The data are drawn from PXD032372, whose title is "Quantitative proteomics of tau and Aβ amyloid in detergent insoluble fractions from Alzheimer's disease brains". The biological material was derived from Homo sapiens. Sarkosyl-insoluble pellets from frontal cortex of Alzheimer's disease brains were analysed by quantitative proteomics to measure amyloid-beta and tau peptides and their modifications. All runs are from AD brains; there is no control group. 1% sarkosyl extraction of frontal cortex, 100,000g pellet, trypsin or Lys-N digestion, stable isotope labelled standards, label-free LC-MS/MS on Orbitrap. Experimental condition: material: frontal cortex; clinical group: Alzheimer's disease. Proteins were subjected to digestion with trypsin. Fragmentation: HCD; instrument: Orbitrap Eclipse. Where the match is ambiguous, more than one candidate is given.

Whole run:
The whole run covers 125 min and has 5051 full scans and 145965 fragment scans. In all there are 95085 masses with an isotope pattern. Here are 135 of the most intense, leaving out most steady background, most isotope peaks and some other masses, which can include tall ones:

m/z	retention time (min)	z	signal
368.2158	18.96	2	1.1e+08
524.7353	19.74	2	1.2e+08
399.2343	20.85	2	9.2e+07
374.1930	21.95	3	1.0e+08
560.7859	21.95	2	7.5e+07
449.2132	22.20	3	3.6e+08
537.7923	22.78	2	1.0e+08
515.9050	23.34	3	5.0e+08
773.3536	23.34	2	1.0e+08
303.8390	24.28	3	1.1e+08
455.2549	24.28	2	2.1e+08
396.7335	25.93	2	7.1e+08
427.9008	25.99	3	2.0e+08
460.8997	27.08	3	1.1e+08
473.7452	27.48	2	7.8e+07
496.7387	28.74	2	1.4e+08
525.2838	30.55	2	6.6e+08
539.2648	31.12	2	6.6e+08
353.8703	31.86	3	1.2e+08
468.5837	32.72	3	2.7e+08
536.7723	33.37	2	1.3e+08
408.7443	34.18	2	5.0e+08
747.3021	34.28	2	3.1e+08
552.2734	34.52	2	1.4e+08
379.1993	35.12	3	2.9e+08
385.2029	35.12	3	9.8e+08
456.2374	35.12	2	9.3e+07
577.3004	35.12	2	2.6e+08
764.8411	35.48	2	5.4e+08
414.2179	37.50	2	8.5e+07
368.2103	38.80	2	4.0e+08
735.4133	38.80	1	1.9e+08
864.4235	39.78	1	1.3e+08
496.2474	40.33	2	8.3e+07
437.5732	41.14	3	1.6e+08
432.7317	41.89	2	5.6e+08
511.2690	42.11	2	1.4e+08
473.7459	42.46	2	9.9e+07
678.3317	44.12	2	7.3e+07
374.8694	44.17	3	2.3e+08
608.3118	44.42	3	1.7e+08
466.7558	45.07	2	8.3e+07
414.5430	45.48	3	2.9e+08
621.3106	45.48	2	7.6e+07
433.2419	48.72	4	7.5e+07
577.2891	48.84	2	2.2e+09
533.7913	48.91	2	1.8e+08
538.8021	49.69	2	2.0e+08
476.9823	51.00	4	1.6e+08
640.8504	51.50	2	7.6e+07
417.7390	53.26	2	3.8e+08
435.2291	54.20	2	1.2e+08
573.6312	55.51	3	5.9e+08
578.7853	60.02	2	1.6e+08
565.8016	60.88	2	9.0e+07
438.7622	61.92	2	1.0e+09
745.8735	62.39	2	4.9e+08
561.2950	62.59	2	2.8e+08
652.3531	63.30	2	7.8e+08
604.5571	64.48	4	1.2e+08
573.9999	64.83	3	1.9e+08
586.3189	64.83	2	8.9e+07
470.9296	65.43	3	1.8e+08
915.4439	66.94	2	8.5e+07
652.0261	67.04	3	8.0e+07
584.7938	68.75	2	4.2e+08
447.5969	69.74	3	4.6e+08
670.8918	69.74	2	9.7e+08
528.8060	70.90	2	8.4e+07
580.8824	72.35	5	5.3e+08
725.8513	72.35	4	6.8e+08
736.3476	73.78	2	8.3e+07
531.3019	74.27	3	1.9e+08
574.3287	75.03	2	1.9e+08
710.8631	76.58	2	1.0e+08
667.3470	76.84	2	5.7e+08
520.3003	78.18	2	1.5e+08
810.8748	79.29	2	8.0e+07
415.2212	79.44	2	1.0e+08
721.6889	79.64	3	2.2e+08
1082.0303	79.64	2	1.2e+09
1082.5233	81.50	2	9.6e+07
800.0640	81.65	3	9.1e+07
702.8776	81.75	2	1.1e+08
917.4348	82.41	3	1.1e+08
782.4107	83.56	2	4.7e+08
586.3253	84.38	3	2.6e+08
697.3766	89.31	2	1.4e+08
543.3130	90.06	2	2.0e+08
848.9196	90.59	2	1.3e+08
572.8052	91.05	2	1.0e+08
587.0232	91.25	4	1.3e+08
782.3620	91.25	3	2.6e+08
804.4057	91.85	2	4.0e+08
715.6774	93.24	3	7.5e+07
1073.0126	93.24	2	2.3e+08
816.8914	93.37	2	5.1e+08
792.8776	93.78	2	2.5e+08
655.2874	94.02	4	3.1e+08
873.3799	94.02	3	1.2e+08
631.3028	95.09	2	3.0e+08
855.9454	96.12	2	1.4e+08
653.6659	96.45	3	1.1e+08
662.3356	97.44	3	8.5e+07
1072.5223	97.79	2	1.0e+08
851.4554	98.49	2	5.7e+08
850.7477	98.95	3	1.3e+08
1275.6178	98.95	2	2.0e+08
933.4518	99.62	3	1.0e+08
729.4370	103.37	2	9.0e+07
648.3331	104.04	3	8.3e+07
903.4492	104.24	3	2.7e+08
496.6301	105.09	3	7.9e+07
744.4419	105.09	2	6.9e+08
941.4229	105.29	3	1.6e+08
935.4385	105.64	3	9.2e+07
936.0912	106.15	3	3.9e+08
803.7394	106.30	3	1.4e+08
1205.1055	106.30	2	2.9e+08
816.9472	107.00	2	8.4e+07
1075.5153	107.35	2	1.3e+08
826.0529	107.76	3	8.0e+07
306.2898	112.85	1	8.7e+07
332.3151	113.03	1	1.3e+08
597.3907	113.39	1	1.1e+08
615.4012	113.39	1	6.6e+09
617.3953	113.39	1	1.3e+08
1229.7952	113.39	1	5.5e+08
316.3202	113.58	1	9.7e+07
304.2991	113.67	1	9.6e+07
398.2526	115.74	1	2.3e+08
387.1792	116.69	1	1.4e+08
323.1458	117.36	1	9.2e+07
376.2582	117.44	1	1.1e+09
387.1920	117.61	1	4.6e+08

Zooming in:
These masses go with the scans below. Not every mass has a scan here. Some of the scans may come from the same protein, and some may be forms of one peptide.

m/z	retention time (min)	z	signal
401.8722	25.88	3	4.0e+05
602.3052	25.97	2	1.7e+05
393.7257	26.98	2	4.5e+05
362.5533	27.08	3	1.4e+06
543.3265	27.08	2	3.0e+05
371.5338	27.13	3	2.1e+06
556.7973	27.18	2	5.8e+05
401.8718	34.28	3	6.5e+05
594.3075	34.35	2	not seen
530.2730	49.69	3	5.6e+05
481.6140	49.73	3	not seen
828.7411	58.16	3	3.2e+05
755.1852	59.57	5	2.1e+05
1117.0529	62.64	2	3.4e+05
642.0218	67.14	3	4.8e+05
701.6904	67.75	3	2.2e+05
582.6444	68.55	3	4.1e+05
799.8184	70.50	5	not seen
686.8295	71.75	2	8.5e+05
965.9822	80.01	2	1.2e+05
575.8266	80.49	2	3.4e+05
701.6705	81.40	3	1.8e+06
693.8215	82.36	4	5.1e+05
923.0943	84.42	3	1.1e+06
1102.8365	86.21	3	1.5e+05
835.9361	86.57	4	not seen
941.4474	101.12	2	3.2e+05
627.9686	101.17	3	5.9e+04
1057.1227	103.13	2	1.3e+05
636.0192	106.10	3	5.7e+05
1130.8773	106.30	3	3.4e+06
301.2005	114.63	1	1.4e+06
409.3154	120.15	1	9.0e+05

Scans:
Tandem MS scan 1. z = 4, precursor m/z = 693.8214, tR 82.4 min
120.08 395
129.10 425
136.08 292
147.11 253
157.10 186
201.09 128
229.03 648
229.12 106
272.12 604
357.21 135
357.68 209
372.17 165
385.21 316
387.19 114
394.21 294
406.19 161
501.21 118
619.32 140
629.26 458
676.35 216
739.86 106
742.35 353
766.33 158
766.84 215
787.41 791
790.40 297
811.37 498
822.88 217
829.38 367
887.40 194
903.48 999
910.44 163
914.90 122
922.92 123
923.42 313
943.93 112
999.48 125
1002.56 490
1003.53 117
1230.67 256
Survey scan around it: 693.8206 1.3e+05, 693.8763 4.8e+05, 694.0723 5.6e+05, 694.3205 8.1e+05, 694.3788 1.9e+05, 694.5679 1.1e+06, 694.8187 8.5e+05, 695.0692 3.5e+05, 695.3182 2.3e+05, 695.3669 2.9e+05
Possible sequences:
#1 AYHEQLSVAEITNAC(cam)FEPANQMVK, carrying a sodium ion in place of a proton (+21.982 Da) at an undetermined site, probability 90%
Ion assignments:
ion	m/z
y7+	787.41
b7-H2O+	811.37
b5+	629.26
y1-H2O+	129.10
immonium F	120.08
b7+	829.38
b6+	742.35
y7++	394.21
immonium Y	136.08
y1+	147.11
y14++	822.88
y15++	887.40
b3+	372.17
b8-H2O+	910.44
b7-H2O++	406.19
y13++	766.33
y5+	619.32
internal-AE	201.09
b9+	999.48
y16++	922.92
b4+	501.21
internal-SVAE	387.19

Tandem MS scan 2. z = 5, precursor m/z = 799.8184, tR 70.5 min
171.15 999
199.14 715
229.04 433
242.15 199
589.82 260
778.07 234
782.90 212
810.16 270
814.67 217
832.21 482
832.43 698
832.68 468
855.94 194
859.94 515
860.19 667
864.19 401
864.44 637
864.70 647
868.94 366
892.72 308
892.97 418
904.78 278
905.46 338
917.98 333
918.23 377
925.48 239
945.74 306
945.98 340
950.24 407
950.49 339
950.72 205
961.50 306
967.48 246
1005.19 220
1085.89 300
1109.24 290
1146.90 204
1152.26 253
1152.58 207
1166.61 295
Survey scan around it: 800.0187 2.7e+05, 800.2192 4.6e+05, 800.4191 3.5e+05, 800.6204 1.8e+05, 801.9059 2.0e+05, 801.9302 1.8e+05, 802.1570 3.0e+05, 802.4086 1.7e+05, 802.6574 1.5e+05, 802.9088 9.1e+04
Possible sequences:
#1 VVETIQAQLLSTHDQPSVQALADEKN(deam)GAQTRPAGAPPR, probability 55%
Ion assignments:
ion	m/z
a2+	171.15
b2+	199.14
b15++	832.43
y17-H2O++	859.94
y17++	868.94
y23++	1166.61
y32+++	1109.24
y26+++	904.78
y12++	589.82
y28+++	967.48
y18++	925.48
y23+++	778.07
y29+++	1005.19

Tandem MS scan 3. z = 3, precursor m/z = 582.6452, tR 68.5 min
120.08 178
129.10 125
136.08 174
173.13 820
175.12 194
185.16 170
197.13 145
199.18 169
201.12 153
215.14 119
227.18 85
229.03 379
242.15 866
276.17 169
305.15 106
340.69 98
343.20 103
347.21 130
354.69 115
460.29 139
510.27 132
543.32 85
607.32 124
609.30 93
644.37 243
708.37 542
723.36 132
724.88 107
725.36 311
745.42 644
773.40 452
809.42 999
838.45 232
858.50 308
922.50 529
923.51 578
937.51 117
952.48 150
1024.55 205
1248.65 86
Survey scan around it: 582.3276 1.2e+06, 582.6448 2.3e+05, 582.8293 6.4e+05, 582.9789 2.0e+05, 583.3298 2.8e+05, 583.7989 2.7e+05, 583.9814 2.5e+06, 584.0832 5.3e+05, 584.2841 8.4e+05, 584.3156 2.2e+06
Possible sequences:
#1 SIPSLSHSVLSQTSFR, probability 80%
#2 SIPSLSHSVISQTSFR, probability 15%
Mass alone cannot separate the I and L versions.
Ion assignments for the leading candidate:
ion	m/z
b8+	809.42
a2+	173.13
y14++	773.40
y6+	725.36
y7+	838.45
y9+	1024.55
y1+	175.12
immonium F	120.08
b2+	201.12
y4+	510.27
y8+	937.51
y13++	724.88
internal-PSLSHS	609.30
y11+	1248.65

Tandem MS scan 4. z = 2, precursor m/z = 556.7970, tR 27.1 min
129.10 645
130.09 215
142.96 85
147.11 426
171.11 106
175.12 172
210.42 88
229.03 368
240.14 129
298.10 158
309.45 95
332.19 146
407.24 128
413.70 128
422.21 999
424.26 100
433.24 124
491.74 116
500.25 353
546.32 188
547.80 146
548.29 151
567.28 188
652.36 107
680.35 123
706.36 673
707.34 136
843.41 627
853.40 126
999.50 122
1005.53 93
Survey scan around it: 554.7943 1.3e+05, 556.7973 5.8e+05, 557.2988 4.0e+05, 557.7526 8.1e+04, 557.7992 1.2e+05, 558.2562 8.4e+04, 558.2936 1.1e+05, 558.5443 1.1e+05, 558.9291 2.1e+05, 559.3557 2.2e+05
Possible sequences:
#1 LGVHC(cam)ITGQK, probability 99%
Ion assignments:
ion	m/z
y7++	422.21
y6+	706.36
y1-H2O+	129.10
y7+	843.41
y1+	147.11
y9++	500.25
y1-NH3+	130.09
y5+	546.32
b5+	567.28
internal-HC(cam)	298.10
p-NH3++	548.29
y3+	332.19
p-H2O++	547.80
y7-NH3++	413.70
b4+	407.24
y4+	433.24
b6+	680.35
y9+	999.50
y9-NH3++	491.74
a6+	652.36
b2+	171.11

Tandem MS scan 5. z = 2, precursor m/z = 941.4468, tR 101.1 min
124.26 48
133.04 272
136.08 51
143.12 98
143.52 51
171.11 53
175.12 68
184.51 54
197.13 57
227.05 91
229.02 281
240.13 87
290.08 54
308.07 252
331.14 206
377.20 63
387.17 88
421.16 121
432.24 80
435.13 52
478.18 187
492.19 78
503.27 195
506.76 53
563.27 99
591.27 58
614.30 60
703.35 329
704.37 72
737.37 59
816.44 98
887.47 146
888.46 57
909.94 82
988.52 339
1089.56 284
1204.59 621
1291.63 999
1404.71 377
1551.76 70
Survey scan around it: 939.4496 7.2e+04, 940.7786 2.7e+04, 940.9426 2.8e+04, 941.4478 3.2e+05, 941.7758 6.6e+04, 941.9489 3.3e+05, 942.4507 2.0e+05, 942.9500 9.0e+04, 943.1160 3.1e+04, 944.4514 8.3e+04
Possible sequences:
#1 AVC(cam)M(ox)LSN(deam)TTAIAEAWAR, probability 99%
Ion assignments:
ion	m/z
y12+	1291.63
y11+	1204.59
y13+	1404.71
y9+	988.52
y6+	703.35
y10+	1089.56
immonium C(cam)	133.04
internal-C(cam)M(ox)	308.07
b3+	331.14
y4+	503.27
b4+	478.18
y8+	887.47
internal-C(cam)M(ox)L	421.16
a5+	563.27
y7+	816.44
a2+	143.12
internal-EAW	387.17
y3+	432.24
y14+	1551.76
y1+	175.12
y5-H2O+	614.30
b5+	591.27
b2+	171.11

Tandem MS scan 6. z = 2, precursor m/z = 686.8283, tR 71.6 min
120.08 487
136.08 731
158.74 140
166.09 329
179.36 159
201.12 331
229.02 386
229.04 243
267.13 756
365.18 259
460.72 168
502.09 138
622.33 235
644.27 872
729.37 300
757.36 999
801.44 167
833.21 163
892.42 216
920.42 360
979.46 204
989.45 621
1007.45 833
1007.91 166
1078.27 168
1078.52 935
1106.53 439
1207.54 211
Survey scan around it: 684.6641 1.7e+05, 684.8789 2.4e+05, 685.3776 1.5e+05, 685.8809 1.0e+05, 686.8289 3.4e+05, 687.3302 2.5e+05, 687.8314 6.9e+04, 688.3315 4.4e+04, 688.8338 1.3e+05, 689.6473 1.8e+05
Possible sequences:
#1 RDGSGGGGIYSVTF, probability 90%
Ion assignments:
ion	m/z
b9+	757.36
b8+	644.27
b11+	1007.45
y2+	267.13
immonium Y	136.08
b11-H2O+	989.45
immonium F	120.08
b12+	1106.53
b10+	920.42
internal-VT	201.12
y1+	166.09
y6+	729.37
a10+	892.42
a11+	979.46
b10++	460.72

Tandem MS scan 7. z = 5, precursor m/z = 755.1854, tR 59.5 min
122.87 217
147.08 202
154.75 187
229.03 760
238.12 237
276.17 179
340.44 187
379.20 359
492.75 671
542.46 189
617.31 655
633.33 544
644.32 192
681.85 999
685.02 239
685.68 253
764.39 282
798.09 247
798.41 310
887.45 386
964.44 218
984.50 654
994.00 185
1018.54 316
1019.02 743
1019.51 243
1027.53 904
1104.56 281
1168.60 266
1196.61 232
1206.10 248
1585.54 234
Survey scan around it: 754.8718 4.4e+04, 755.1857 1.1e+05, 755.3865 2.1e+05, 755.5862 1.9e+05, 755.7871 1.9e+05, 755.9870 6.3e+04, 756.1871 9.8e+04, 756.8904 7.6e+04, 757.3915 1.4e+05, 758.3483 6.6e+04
Possible sequences:
#1 SSGGTPLHSPLHTPR(me)ASPTGTPGTTPPPSPGGGVGGAAWR, probability 30%
Ion assignments:
ion	m/z
y15++	681.85
b21++	1027.53
b21-NH3++	1019.02
y11++	492.75
y6+	617.31
y11+	984.50
y14++	633.33
y10+	887.45
internal-PPPS	379.20
b21-H2O++	1018.54
b23++	1104.56
y13+	1168.60
b33+++	1019.51
b25-H2O++	1196.61
a2+	147.08

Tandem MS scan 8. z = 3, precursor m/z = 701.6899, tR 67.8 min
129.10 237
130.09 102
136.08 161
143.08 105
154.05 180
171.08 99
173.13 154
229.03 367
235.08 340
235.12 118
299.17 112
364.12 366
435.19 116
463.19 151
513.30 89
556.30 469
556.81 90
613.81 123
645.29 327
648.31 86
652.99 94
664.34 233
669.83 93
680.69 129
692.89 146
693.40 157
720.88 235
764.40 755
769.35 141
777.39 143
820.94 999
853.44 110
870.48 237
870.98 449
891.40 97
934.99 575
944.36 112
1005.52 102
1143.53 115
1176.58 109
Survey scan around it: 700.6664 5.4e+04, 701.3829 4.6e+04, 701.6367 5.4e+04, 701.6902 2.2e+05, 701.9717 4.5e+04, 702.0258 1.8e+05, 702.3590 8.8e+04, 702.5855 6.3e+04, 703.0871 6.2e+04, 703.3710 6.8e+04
Possible sequences:
#1 SM(ox)EVLSITDAGGGGSPVPTRR, probability 90%
Ion assignments:
ion	m/z
y17++	820.94
y16++	764.40
y19++	934.99
y12++	556.30
y18++ M+1	870.98
b3+	364.12
b2+	235.08
b6-H2O+	645.29
y18++	870.48
y15++	720.88
y14++	664.34
b4+	463.19
y13++	613.81
a4+	435.19
b2-CH4SO+	171.08

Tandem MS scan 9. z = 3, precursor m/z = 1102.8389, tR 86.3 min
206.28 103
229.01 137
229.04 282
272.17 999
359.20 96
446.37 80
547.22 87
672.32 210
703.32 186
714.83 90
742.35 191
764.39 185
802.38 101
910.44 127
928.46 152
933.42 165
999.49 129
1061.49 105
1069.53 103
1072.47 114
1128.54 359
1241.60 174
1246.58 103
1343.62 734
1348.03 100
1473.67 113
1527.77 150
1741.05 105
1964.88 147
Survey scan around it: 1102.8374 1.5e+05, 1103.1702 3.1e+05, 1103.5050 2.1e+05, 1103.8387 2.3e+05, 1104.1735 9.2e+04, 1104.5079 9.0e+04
Possible sequences:
#1 AYHEQLSVAEITNAC(cam)FEPANQMVK(fo)C(cam)DPR, probability 90%
Ion assignments:
ion	m/z
y2+	272.17
y11+	1343.62
b10+	1128.54
y11++	672.32
b6+	742.35
y5+	703.32
b14++	764.39
b11+	1241.60
y7+	933.42
b8+	928.46
y16+	1964.88
b9+	999.49
b8-H2O+	910.44
y8+	1061.49
y10+	1246.58
y6+	802.38
y4+	547.22

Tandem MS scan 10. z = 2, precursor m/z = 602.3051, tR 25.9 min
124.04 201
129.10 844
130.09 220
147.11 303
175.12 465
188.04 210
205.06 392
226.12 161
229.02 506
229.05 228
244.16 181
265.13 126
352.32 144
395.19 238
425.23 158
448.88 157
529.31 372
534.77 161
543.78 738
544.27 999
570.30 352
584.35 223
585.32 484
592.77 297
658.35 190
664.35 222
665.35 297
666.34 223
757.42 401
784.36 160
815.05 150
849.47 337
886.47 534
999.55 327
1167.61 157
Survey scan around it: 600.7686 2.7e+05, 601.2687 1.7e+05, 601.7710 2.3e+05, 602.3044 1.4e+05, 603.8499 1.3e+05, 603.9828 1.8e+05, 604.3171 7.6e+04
Possible sequences:
#1 GM(ox)IEVEPEKR, probability 99%
Ion assignments:
ion	m/z
y7+	886.47
y1+	175.12
y6+	757.42
b2+	205.06
y4+	529.31
y8+	999.55
y5+	658.35

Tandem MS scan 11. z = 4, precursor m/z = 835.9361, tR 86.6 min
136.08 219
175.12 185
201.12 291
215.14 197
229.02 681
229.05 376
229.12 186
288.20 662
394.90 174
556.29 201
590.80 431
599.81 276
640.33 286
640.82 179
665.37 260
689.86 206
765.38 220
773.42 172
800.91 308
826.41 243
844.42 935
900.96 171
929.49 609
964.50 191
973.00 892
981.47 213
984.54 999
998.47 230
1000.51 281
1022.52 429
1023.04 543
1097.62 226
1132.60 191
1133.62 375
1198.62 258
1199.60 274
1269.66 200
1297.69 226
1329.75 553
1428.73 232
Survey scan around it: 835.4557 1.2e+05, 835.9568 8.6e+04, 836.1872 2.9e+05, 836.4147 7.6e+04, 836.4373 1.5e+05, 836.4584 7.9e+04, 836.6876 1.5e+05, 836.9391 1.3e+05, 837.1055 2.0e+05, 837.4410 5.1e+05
Possible sequences:
#1 EVSSRPSTPGLSVVSGISATSEDIPNKIEDLR, probability 99%
Ion assignments:
ion	m/z
y8+	984.54
b8+	844.42
y18++	973.00
y2+	288.20
y17++	929.49
b12-H2O++	590.80
y19++	1022.52
y14++	800.91
a2+	201.12
b13-H2O++	640.33
b21++	1000.51
b12++	599.81
b12+	1198.62
b8-H2O+	826.41
y12+	1428.73
b10+	998.47
y9+	1097.62
b13+	1297.69
y13++	765.38
b10-NH3+	981.47
b14-H2O++	689.86
b11++	556.29
y18-NH3++	964.50
b2+	229.12
y1+	175.12
b13-NH3++	640.82
y16++	900.96

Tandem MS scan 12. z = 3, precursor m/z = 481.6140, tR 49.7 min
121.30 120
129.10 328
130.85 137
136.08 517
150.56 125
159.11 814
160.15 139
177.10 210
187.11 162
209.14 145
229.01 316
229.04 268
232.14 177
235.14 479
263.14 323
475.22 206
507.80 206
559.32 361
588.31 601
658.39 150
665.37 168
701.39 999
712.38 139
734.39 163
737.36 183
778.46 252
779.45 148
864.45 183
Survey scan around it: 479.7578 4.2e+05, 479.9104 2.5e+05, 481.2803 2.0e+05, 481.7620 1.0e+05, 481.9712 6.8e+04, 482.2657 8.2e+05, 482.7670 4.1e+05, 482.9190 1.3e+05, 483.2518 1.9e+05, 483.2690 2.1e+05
Possible sequences: unidentified

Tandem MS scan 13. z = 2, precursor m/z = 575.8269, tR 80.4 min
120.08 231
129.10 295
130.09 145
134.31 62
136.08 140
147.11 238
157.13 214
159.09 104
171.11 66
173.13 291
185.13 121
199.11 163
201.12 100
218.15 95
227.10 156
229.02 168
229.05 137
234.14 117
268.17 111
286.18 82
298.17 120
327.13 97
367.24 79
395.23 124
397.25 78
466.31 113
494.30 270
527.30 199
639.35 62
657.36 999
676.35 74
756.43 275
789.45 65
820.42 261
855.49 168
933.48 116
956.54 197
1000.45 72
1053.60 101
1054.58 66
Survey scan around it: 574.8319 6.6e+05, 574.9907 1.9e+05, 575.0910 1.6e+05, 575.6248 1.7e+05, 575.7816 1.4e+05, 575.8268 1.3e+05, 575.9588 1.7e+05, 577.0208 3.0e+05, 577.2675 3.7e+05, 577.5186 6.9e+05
Possible sequences:
#1 PPTVVPGGDLAK, probability 99%
Ion assignments:
ion	m/z
y7+	657.36
y1-H2O+	129.10
y8+	756.43
b5+	494.30
b9+	820.42
y1+	147.11
internal-LA-CO	157.13
y11++	527.30
y10+	956.54
y9+	855.49
internal-PT	199.11
y1-NH3+	130.09
b4+	395.23
internal-LA	185.13
internal-PTV	298.17
a5+	466.31
a3+	268.17
y11+	1053.60
y2-NH3+	201.12
internal-PGGD	327.13
y2+	218.15
internal-PTVV	397.25
internal-PT-CO	171.11
y7-H2O+	639.35

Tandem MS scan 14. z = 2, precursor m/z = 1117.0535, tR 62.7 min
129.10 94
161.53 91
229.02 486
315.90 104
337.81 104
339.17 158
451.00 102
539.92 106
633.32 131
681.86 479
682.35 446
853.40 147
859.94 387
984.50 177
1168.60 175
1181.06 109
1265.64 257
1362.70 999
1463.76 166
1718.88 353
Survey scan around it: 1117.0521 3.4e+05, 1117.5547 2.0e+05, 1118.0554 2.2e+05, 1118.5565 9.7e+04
Possible sequences:
#1 ASPTGTPGTTPPPSPGGGVGGAAWR, probability 90%
Ion assignments:
ion	m/z
y15+	1362.70
y15++	681.86
y19++	859.94
y19+	1718.88
y14+	1265.64
y11+	984.50
y13+	1168.60
y16+	1463.76
b4-H2O+	339.17
y14++	633.32

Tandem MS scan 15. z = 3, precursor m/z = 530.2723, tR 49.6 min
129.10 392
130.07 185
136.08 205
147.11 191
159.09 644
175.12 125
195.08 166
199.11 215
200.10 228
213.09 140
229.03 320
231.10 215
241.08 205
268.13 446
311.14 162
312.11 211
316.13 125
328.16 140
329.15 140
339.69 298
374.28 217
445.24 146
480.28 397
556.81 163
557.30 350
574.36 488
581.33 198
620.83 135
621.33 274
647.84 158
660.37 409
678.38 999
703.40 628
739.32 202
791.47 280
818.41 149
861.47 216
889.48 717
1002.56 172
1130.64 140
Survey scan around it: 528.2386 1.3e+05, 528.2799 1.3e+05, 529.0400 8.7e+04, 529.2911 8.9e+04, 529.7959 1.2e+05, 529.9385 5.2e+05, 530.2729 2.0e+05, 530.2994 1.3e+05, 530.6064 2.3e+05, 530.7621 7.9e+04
Possible sequences: no confident match

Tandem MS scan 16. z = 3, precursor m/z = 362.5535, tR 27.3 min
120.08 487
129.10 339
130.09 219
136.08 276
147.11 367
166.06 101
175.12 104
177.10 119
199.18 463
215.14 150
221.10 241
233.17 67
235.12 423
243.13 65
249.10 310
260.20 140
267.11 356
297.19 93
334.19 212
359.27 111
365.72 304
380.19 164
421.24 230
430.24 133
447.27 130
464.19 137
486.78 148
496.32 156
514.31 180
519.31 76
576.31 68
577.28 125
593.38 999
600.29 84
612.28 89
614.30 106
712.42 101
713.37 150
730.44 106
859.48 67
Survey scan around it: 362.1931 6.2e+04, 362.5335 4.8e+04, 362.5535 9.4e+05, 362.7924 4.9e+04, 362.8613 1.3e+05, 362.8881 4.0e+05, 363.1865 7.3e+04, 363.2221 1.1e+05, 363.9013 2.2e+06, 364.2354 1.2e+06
Possible sequences:
#1 LIEHPHVLK, probability 99%
Ion assignments:
ion	m/z
y5+	593.38
a2+	199.18
internal-HP	235.12
y1+	147.11
internal-EH	267.11
y1-H2O+	129.10
internal-EH-H2O	249.10
y6++	365.72
y7-H2O++	421.24
y1-NH3+	130.09
internal-PHV	334.19
internal-IEH	380.19
y4+	496.32
internal-IE-CO	215.14
y8++	486.78
y2+	260.20
y7++	430.24
internal-PHVL	447.27
y3+	359.27
y6+	730.44
y5++	297.19
y7+	859.48
internal-IE	243.13

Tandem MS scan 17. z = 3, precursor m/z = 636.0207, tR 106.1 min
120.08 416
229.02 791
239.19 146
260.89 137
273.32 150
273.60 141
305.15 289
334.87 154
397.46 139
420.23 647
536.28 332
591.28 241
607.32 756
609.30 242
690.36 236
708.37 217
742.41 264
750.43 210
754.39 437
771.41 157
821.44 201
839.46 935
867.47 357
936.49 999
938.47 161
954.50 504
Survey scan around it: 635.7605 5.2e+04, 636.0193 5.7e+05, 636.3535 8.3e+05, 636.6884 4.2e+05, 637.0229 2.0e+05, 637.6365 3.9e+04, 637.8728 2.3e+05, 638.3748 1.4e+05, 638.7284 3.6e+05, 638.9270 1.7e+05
Possible sequences:
#1 ADIVHAFLSIPSLSHSVL, probability 75%
#2 ADIVHAFLSIPSLSHSVI, probability 15%
Mass alone cannot separate the I and L versions.
Ion assignments for the leading candidate:
ion	m/z
b9-H2O+	936.49
y8+	839.46
b6+	607.32
y8++	420.23
b9+	954.50
b7+	754.39
immonium F	120.08
b8+	867.47
b5+	536.28
y7+	742.41
internal-PSLSHS	609.30
y8-H2O+	821.44

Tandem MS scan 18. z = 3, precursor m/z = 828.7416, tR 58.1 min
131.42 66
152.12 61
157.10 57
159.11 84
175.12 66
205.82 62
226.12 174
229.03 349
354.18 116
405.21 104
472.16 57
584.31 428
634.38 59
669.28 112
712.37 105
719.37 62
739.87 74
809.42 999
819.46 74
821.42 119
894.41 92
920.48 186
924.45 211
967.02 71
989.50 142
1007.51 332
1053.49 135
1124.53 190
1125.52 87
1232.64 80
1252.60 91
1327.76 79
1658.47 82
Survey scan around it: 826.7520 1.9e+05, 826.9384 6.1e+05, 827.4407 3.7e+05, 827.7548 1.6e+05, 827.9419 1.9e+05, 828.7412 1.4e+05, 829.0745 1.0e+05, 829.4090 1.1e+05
Possible sequences:
#1 SVPHTN(deam)GLLSPQQAEDPGAPSPQR, probability 75%
Ion assignments:
ion	m/z
y8+	809.42
y5+	584.31
b10+	1007.51
y9+	924.45
y11+	1124.53
b9+	920.48
internal-PQ	226.12
b10-H2O+	989.50
y10+	1053.49
internal-PQQ	354.18
y7+	712.37
y8++	405.21
y12+	1252.60
a2+	159.11
b12+	1232.64
y1+	175.12

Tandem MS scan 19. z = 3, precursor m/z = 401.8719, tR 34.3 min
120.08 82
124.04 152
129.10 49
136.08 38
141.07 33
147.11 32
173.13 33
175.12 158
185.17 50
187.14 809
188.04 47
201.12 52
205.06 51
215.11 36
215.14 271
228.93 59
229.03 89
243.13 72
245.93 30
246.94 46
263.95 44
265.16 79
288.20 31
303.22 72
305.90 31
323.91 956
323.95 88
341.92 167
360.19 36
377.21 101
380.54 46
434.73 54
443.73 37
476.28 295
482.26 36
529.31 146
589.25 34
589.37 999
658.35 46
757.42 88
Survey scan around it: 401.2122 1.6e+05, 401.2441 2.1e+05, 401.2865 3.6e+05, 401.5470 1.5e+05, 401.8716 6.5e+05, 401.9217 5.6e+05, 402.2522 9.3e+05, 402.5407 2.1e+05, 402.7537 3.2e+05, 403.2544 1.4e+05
Same neutral mass as scan 10, at another charge, but 8 min later. Recurring here: that scan's b2+, y1+, y4+, y5+ and y6+.
Possible sequences:
#1 GM(ox)IEVEPEKR, probability 90%
Ion assignments:
ion	m/z
y1+	175.12
y4+	529.31
y6+	757.42
y4++	265.16
y2+	303.22
y7-H2O++	434.73
b2+	205.06
y5+	658.35
p-CH4SO+++	380.54
y7++	443.73
b5-CH4SO+	482.26
b2-CH4SO+	141.07

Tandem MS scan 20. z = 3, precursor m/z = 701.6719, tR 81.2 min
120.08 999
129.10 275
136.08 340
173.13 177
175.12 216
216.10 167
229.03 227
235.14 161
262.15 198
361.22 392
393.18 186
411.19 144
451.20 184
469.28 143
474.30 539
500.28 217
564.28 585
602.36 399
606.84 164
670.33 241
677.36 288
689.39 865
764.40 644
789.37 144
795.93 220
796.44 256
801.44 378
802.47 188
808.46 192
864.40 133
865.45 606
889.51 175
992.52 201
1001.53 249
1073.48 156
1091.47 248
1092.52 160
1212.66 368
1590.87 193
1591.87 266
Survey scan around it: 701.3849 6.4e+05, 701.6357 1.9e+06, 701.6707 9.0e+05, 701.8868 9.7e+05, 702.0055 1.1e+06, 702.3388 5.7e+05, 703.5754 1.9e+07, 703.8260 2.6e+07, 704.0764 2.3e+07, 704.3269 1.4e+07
Possible sequences:
#1 VFHSFGGGTGSGFTSLLM(ox)ER, probability 90%
Ion assignments:
ion	m/z
immonium F	120.08
y6+	764.40
y7+	865.45
y4+	564.28
y7-CH4SO+	801.44
y5+	677.36
y4-CH4SO+	500.28
y1+	175.12
internal-SGFT	393.18
y3+	451.20
internal-GGT	216.10
b12-H2O+	1073.48
b8+	789.37

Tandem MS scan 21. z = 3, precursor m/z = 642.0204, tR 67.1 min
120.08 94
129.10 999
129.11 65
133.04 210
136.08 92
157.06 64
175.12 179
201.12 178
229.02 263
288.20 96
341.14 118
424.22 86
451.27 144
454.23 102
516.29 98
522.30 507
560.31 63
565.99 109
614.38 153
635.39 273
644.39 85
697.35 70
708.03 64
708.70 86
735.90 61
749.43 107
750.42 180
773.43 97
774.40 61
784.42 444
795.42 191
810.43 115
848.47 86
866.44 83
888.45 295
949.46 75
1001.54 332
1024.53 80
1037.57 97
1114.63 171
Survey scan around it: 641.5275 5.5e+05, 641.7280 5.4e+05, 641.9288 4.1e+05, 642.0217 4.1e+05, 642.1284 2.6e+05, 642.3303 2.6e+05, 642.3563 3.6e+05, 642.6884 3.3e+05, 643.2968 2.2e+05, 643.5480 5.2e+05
Possible sequences:
#1 DLKPENLLLDEKNNIR, probability 99%
Ion assignments:
ion	m/z
y13++	784.42
y8+	1001.54
y7+	888.45
y1+	175.12
a2+	201.12
y9+	1114.63
internal-PEN	341.14
b7+	810.43
y14+++	565.99
internal-PENL	454.23
y4+	516.29
y6+	773.43
y2+	288.20
y14++	848.47
y5+	644.39
b6+	697.35
immonium R	129.11
y12++	735.90
Apparently also in the isolation window: NSKPVHTTILNPHIHLM(ox)GDESAC(cam)IAYIR [z=5] - y3+ 451.27, y4+ 522.30, y5+ 635.39, y6+ 795.42

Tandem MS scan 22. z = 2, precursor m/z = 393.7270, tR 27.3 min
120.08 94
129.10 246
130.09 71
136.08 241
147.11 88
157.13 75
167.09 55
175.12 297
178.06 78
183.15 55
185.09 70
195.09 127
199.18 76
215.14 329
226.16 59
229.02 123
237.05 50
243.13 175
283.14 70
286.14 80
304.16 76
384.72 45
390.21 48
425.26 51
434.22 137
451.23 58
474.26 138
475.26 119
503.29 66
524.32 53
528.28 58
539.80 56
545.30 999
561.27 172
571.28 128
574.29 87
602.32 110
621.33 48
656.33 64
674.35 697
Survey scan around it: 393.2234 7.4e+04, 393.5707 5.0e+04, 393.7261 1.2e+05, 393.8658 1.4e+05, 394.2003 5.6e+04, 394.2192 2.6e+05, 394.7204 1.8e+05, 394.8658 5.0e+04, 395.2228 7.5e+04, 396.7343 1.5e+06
Possible sequences:
#1 KPSAVER, probability 40%
Ion assignments:
ion	m/z
y1+	175.12
y4+	474.26
y2+	304.16
b2+	226.16
p-H2O++	384.72

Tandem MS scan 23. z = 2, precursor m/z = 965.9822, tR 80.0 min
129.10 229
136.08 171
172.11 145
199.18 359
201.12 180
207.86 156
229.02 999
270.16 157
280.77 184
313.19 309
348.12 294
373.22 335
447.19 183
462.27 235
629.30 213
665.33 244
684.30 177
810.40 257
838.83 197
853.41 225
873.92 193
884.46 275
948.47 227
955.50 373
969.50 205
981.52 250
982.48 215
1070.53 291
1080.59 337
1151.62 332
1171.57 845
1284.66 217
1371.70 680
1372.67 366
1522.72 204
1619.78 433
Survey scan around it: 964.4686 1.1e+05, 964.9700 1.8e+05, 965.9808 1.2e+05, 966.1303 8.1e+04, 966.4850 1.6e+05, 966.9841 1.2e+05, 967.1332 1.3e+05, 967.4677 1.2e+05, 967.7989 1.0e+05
Possible sequences:
#1 SMEVLSITDAGGGGSPVPTR, probability 90%
Ion assignments:
ion	m/z
y13+	1171.57
y15+	1371.70
y11+	955.50
y3+	373.22
b3+	348.12
y12+	1070.53
y10+	884.46
y14+	1284.66
b6-H2O+	629.30
b4+	447.19

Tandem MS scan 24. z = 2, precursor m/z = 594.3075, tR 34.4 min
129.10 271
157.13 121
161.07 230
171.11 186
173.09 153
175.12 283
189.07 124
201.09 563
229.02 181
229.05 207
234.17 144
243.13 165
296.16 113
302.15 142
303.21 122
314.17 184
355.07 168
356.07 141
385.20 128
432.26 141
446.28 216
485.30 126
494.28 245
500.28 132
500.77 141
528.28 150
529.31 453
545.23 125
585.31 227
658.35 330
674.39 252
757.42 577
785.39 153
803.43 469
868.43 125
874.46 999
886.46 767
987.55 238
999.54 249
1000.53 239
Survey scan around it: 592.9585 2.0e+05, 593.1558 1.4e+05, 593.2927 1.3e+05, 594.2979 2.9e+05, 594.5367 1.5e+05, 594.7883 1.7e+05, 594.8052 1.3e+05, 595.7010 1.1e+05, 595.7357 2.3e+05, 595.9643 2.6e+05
Relative to scan 19, the neutral mass is about 15.99 Da lighter. Recurring here: that scan's y1+, y2+, y4+, y5+ and y6+. Shifted by that mass: that scan's b2+ to 189.07.
Possible sequences:
#1 GMIEVEPEKR, probability 99%
Ion assignments:
ion	m/z
y7+	886.46
y6+	757.42
y4+	529.31
y5+	658.35
y1+	175.12
y8+	999.54
a2+	161.07
p-H2O++	585.31
b3+	302.15
y3+	432.26
y8++	500.28
b2+	189.07
y2+	303.21

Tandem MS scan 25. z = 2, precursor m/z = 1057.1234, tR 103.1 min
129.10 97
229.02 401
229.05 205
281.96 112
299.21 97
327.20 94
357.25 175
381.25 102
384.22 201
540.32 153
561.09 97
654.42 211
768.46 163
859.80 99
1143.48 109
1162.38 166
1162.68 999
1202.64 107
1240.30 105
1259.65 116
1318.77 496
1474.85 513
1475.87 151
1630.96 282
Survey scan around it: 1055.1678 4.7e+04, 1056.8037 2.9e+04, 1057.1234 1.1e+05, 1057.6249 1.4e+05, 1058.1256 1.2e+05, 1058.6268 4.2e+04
Possible sequences:
#1 AVGVGVGVGVGVPSPLNPISPLK, probability 90%
Ion assignments:
ion	m/z
y11+	1162.68
y15+	1474.85
y13+	1318.77
y17+	1630.96
y6+	654.42
b5+	384.22
y3+	357.25
y7+	768.46
b7+	540.32
y1-H2O+	129.10
a4+	299.21
b4+	327.20

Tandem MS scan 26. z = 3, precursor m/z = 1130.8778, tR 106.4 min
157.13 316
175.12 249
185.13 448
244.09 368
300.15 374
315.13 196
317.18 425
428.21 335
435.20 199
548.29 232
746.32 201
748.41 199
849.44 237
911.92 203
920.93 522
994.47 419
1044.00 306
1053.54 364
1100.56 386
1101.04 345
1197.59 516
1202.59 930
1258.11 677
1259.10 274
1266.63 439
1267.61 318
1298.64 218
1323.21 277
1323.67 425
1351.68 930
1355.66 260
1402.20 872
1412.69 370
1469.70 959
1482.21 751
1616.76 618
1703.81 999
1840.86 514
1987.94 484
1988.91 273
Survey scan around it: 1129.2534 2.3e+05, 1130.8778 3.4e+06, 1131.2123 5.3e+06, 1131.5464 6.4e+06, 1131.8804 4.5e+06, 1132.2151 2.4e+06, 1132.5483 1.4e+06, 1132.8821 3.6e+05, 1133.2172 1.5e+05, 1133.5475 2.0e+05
Possible sequences:
#1 LADQC(cam)TGLQGFLVFHSFGGGTGSGFTSLLMER, probability 99%
Ion assignments:
ion	m/z
y17+	1703.81
y15+	1469.70
y23++	1202.59
y26++	1351.68
y27++	1402.20
y28++	1482.21
y24-NH3++	1258.11
y16+	1616.76
y18++	920.93
y11+	1197.59
y18+	1840.86
y19+	1987.94
b2+	185.13
y24++	1266.63
y19++	994.47
y21++	1100.56
b3+	300.15
y14+	1412.69
internal-DQ	244.09
y9+	1053.54
b4+	428.21
a2+	157.13
y20++	1044.00
y13+	1355.66
y1+	175.12
y7+	849.44
y4+	548.29
y12+	1298.64
y18-H2O++	911.92
b7+	746.32
y6+	748.41
y3+	435.20
internal-ADQ	315.13

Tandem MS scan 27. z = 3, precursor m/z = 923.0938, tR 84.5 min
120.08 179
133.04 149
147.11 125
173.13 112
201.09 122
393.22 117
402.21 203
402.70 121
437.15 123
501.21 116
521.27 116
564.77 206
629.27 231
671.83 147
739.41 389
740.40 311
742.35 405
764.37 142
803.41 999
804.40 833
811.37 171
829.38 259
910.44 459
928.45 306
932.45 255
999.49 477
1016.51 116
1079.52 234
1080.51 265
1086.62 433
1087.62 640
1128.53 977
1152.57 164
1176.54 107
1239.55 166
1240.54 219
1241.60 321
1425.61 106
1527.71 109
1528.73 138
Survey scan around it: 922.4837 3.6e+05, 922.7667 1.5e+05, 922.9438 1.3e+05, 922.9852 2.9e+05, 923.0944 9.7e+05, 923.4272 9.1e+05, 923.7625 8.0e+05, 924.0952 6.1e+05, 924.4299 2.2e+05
Relative to scan 1, this peptide measures about 5.00 Da lighter. Recurring here: scan 1's b4+, b5+, b6+, b7+, b9+ and y1+.
Possible sequences:
#1 AYHEQLSVAEITN(deam)AC(cam)FEPANQM(ox)VK, probability 95%
Ion assignments:
ion	m/z
y7+	803.41
b10+	1128.53
b9+	999.49
b8-H2O+	910.44
b6+	742.35
y7-CH4SO+	739.41
b8+	928.45
b7+	829.38
y8+	932.45
y9+	1079.52
b5+	629.27
b10++	564.77
y7++	402.21
immonium F	120.08
b7-H2O+	811.37
y10+	1239.55
immonium C(cam)	133.04
b12++	671.83
b14+	1528.73
y1+	147.11
internal-C(cam)FE	437.15
internal-AE	201.09
y3+	393.22
b4+	501.21
y4+	521.27
y12+	1425.61

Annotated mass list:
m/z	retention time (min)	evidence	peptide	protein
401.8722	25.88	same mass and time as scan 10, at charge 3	GM(ox)IEVEPEKR	BRSK1
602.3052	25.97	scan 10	GM(ox)IEVEPEKR	BRSK1
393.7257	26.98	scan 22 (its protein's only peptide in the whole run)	KPSAVER (only a guess)	FAM110A, if the peptide is right (rests on one peptide)
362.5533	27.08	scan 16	LIEHPHVLK	BRSK1 (or a close relative)
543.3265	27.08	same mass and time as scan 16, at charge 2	LIEHPHVLK	BRSK1 (or a close relative)
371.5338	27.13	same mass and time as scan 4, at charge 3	LGVHC(cam)ITGQK	BRSK1
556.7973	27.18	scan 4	LGVHC(cam)ITGQK	BRSK1
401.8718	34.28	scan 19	GM(ox)IEVEPEKR	BRSK1
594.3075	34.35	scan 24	GMIEVEPEKR	BRSK1
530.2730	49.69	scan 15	unlabelled	-
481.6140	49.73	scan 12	unlabelled	-
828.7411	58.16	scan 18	SVPHTN(deam)GLLSPQQAEDPGAPSPQR (uncertain)	TBR1, if the peptide is right
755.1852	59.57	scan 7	SSGGTPLHSPLHTPR(me)ASPTGTPGTTPPPSPGGGVGGAAWR (only a guess)	BRSK1, if the peptide is right
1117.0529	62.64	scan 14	ASPTGTPGTTPPPSPGGGVGGAAWR	BRSK1
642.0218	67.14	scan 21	DLKPENLLLDEKNNIR	BRSK1 (or a close relative)
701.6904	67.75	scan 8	SM(ox)EVLSITDAGGGGSPVPTRR	BRSK1
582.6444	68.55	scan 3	SIPSLSHSVLSQTSFR (I or L uncertain)	BRSK1 (or a close relative)
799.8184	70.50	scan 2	VVETIQAQLLSTHDQPSVQALADEKN(deam)GAQTRPAGAPPR (uncertain)	BRSK1, if the peptide is right
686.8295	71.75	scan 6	RDGSGGGGIYSVTF	BRSK1
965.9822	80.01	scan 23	SMEVLSITDAGGGGSPVPTR	BRSK1
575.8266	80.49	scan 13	PPTVVPGGDLAK	TUBA1B (or a close relative)
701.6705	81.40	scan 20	VFHSFGGGTGSGFTSLLM(ox)ER	TUBA1B (or a close relative)
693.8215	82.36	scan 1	AYHEQLSVAEITNAC(cam)FEPANQMVK plus a sodium ion in place of a proton (+21.982 Da), site not determined	TUBA1B (or a close relative)
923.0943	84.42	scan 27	AYHEQLSVAEITN(deam)AC(cam)FEPANQM(ox)VK	TUBA1B (or a close relative)
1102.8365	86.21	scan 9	AYHEQLSVAEITNAC(cam)FEPANQMVK(fo)C(cam)DPR	TUBA1B (or a close relative)
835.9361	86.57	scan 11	EVSSRPSTPGLSVVSGISATSEDIPNKIEDLR	GAPVD1
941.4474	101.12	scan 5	AVC(cam)M(ox)LSN(deam)TTAIAEAWAR	TUBA1B (or a close relative)
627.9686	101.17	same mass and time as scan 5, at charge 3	AVC(cam)M(ox)LSN(deam)TTAIAEAWAR	TUBA1B (or a close relative)
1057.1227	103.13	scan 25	AVGVGVGVGVGVPSPLNPISPLK	CPEB3
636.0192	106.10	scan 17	ADIVHAFLSIPSLSHSVL (I or L uncertain)	BRSK1 (or a close relative)
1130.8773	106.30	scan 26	LADQC(cam)TGLQGFLVFHSFGGGTGSGFTSLLMER	TUBA1B (or a close relative)
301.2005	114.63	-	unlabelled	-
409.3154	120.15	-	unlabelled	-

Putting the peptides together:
- Scans 1, 5, 9, 13, 20, 26 and 27: 6 peptides of Tubulin alpha-1B chain (TUBA1B, P68363). These scans cover residues 125-156, 281-308, 359-370 and 374-390 of its 451 residues. Each could also come from a close relative.
- Scans 3, 4, 6, 8, 10, 14, 16, 17, 19, 21, 23 and 24: 10 peptides of Serine/threonine-protein kinase BRSK1 (BRSK1, Q8TDC3). These scans cover residues 50-59, 87-95, 156-171, 264-273, 399-419, 526-550, 622-645 and 679-692 of its 778 residues. 4 of the peptides could also come from a close relative. Scans 2 and 7 may belong here too.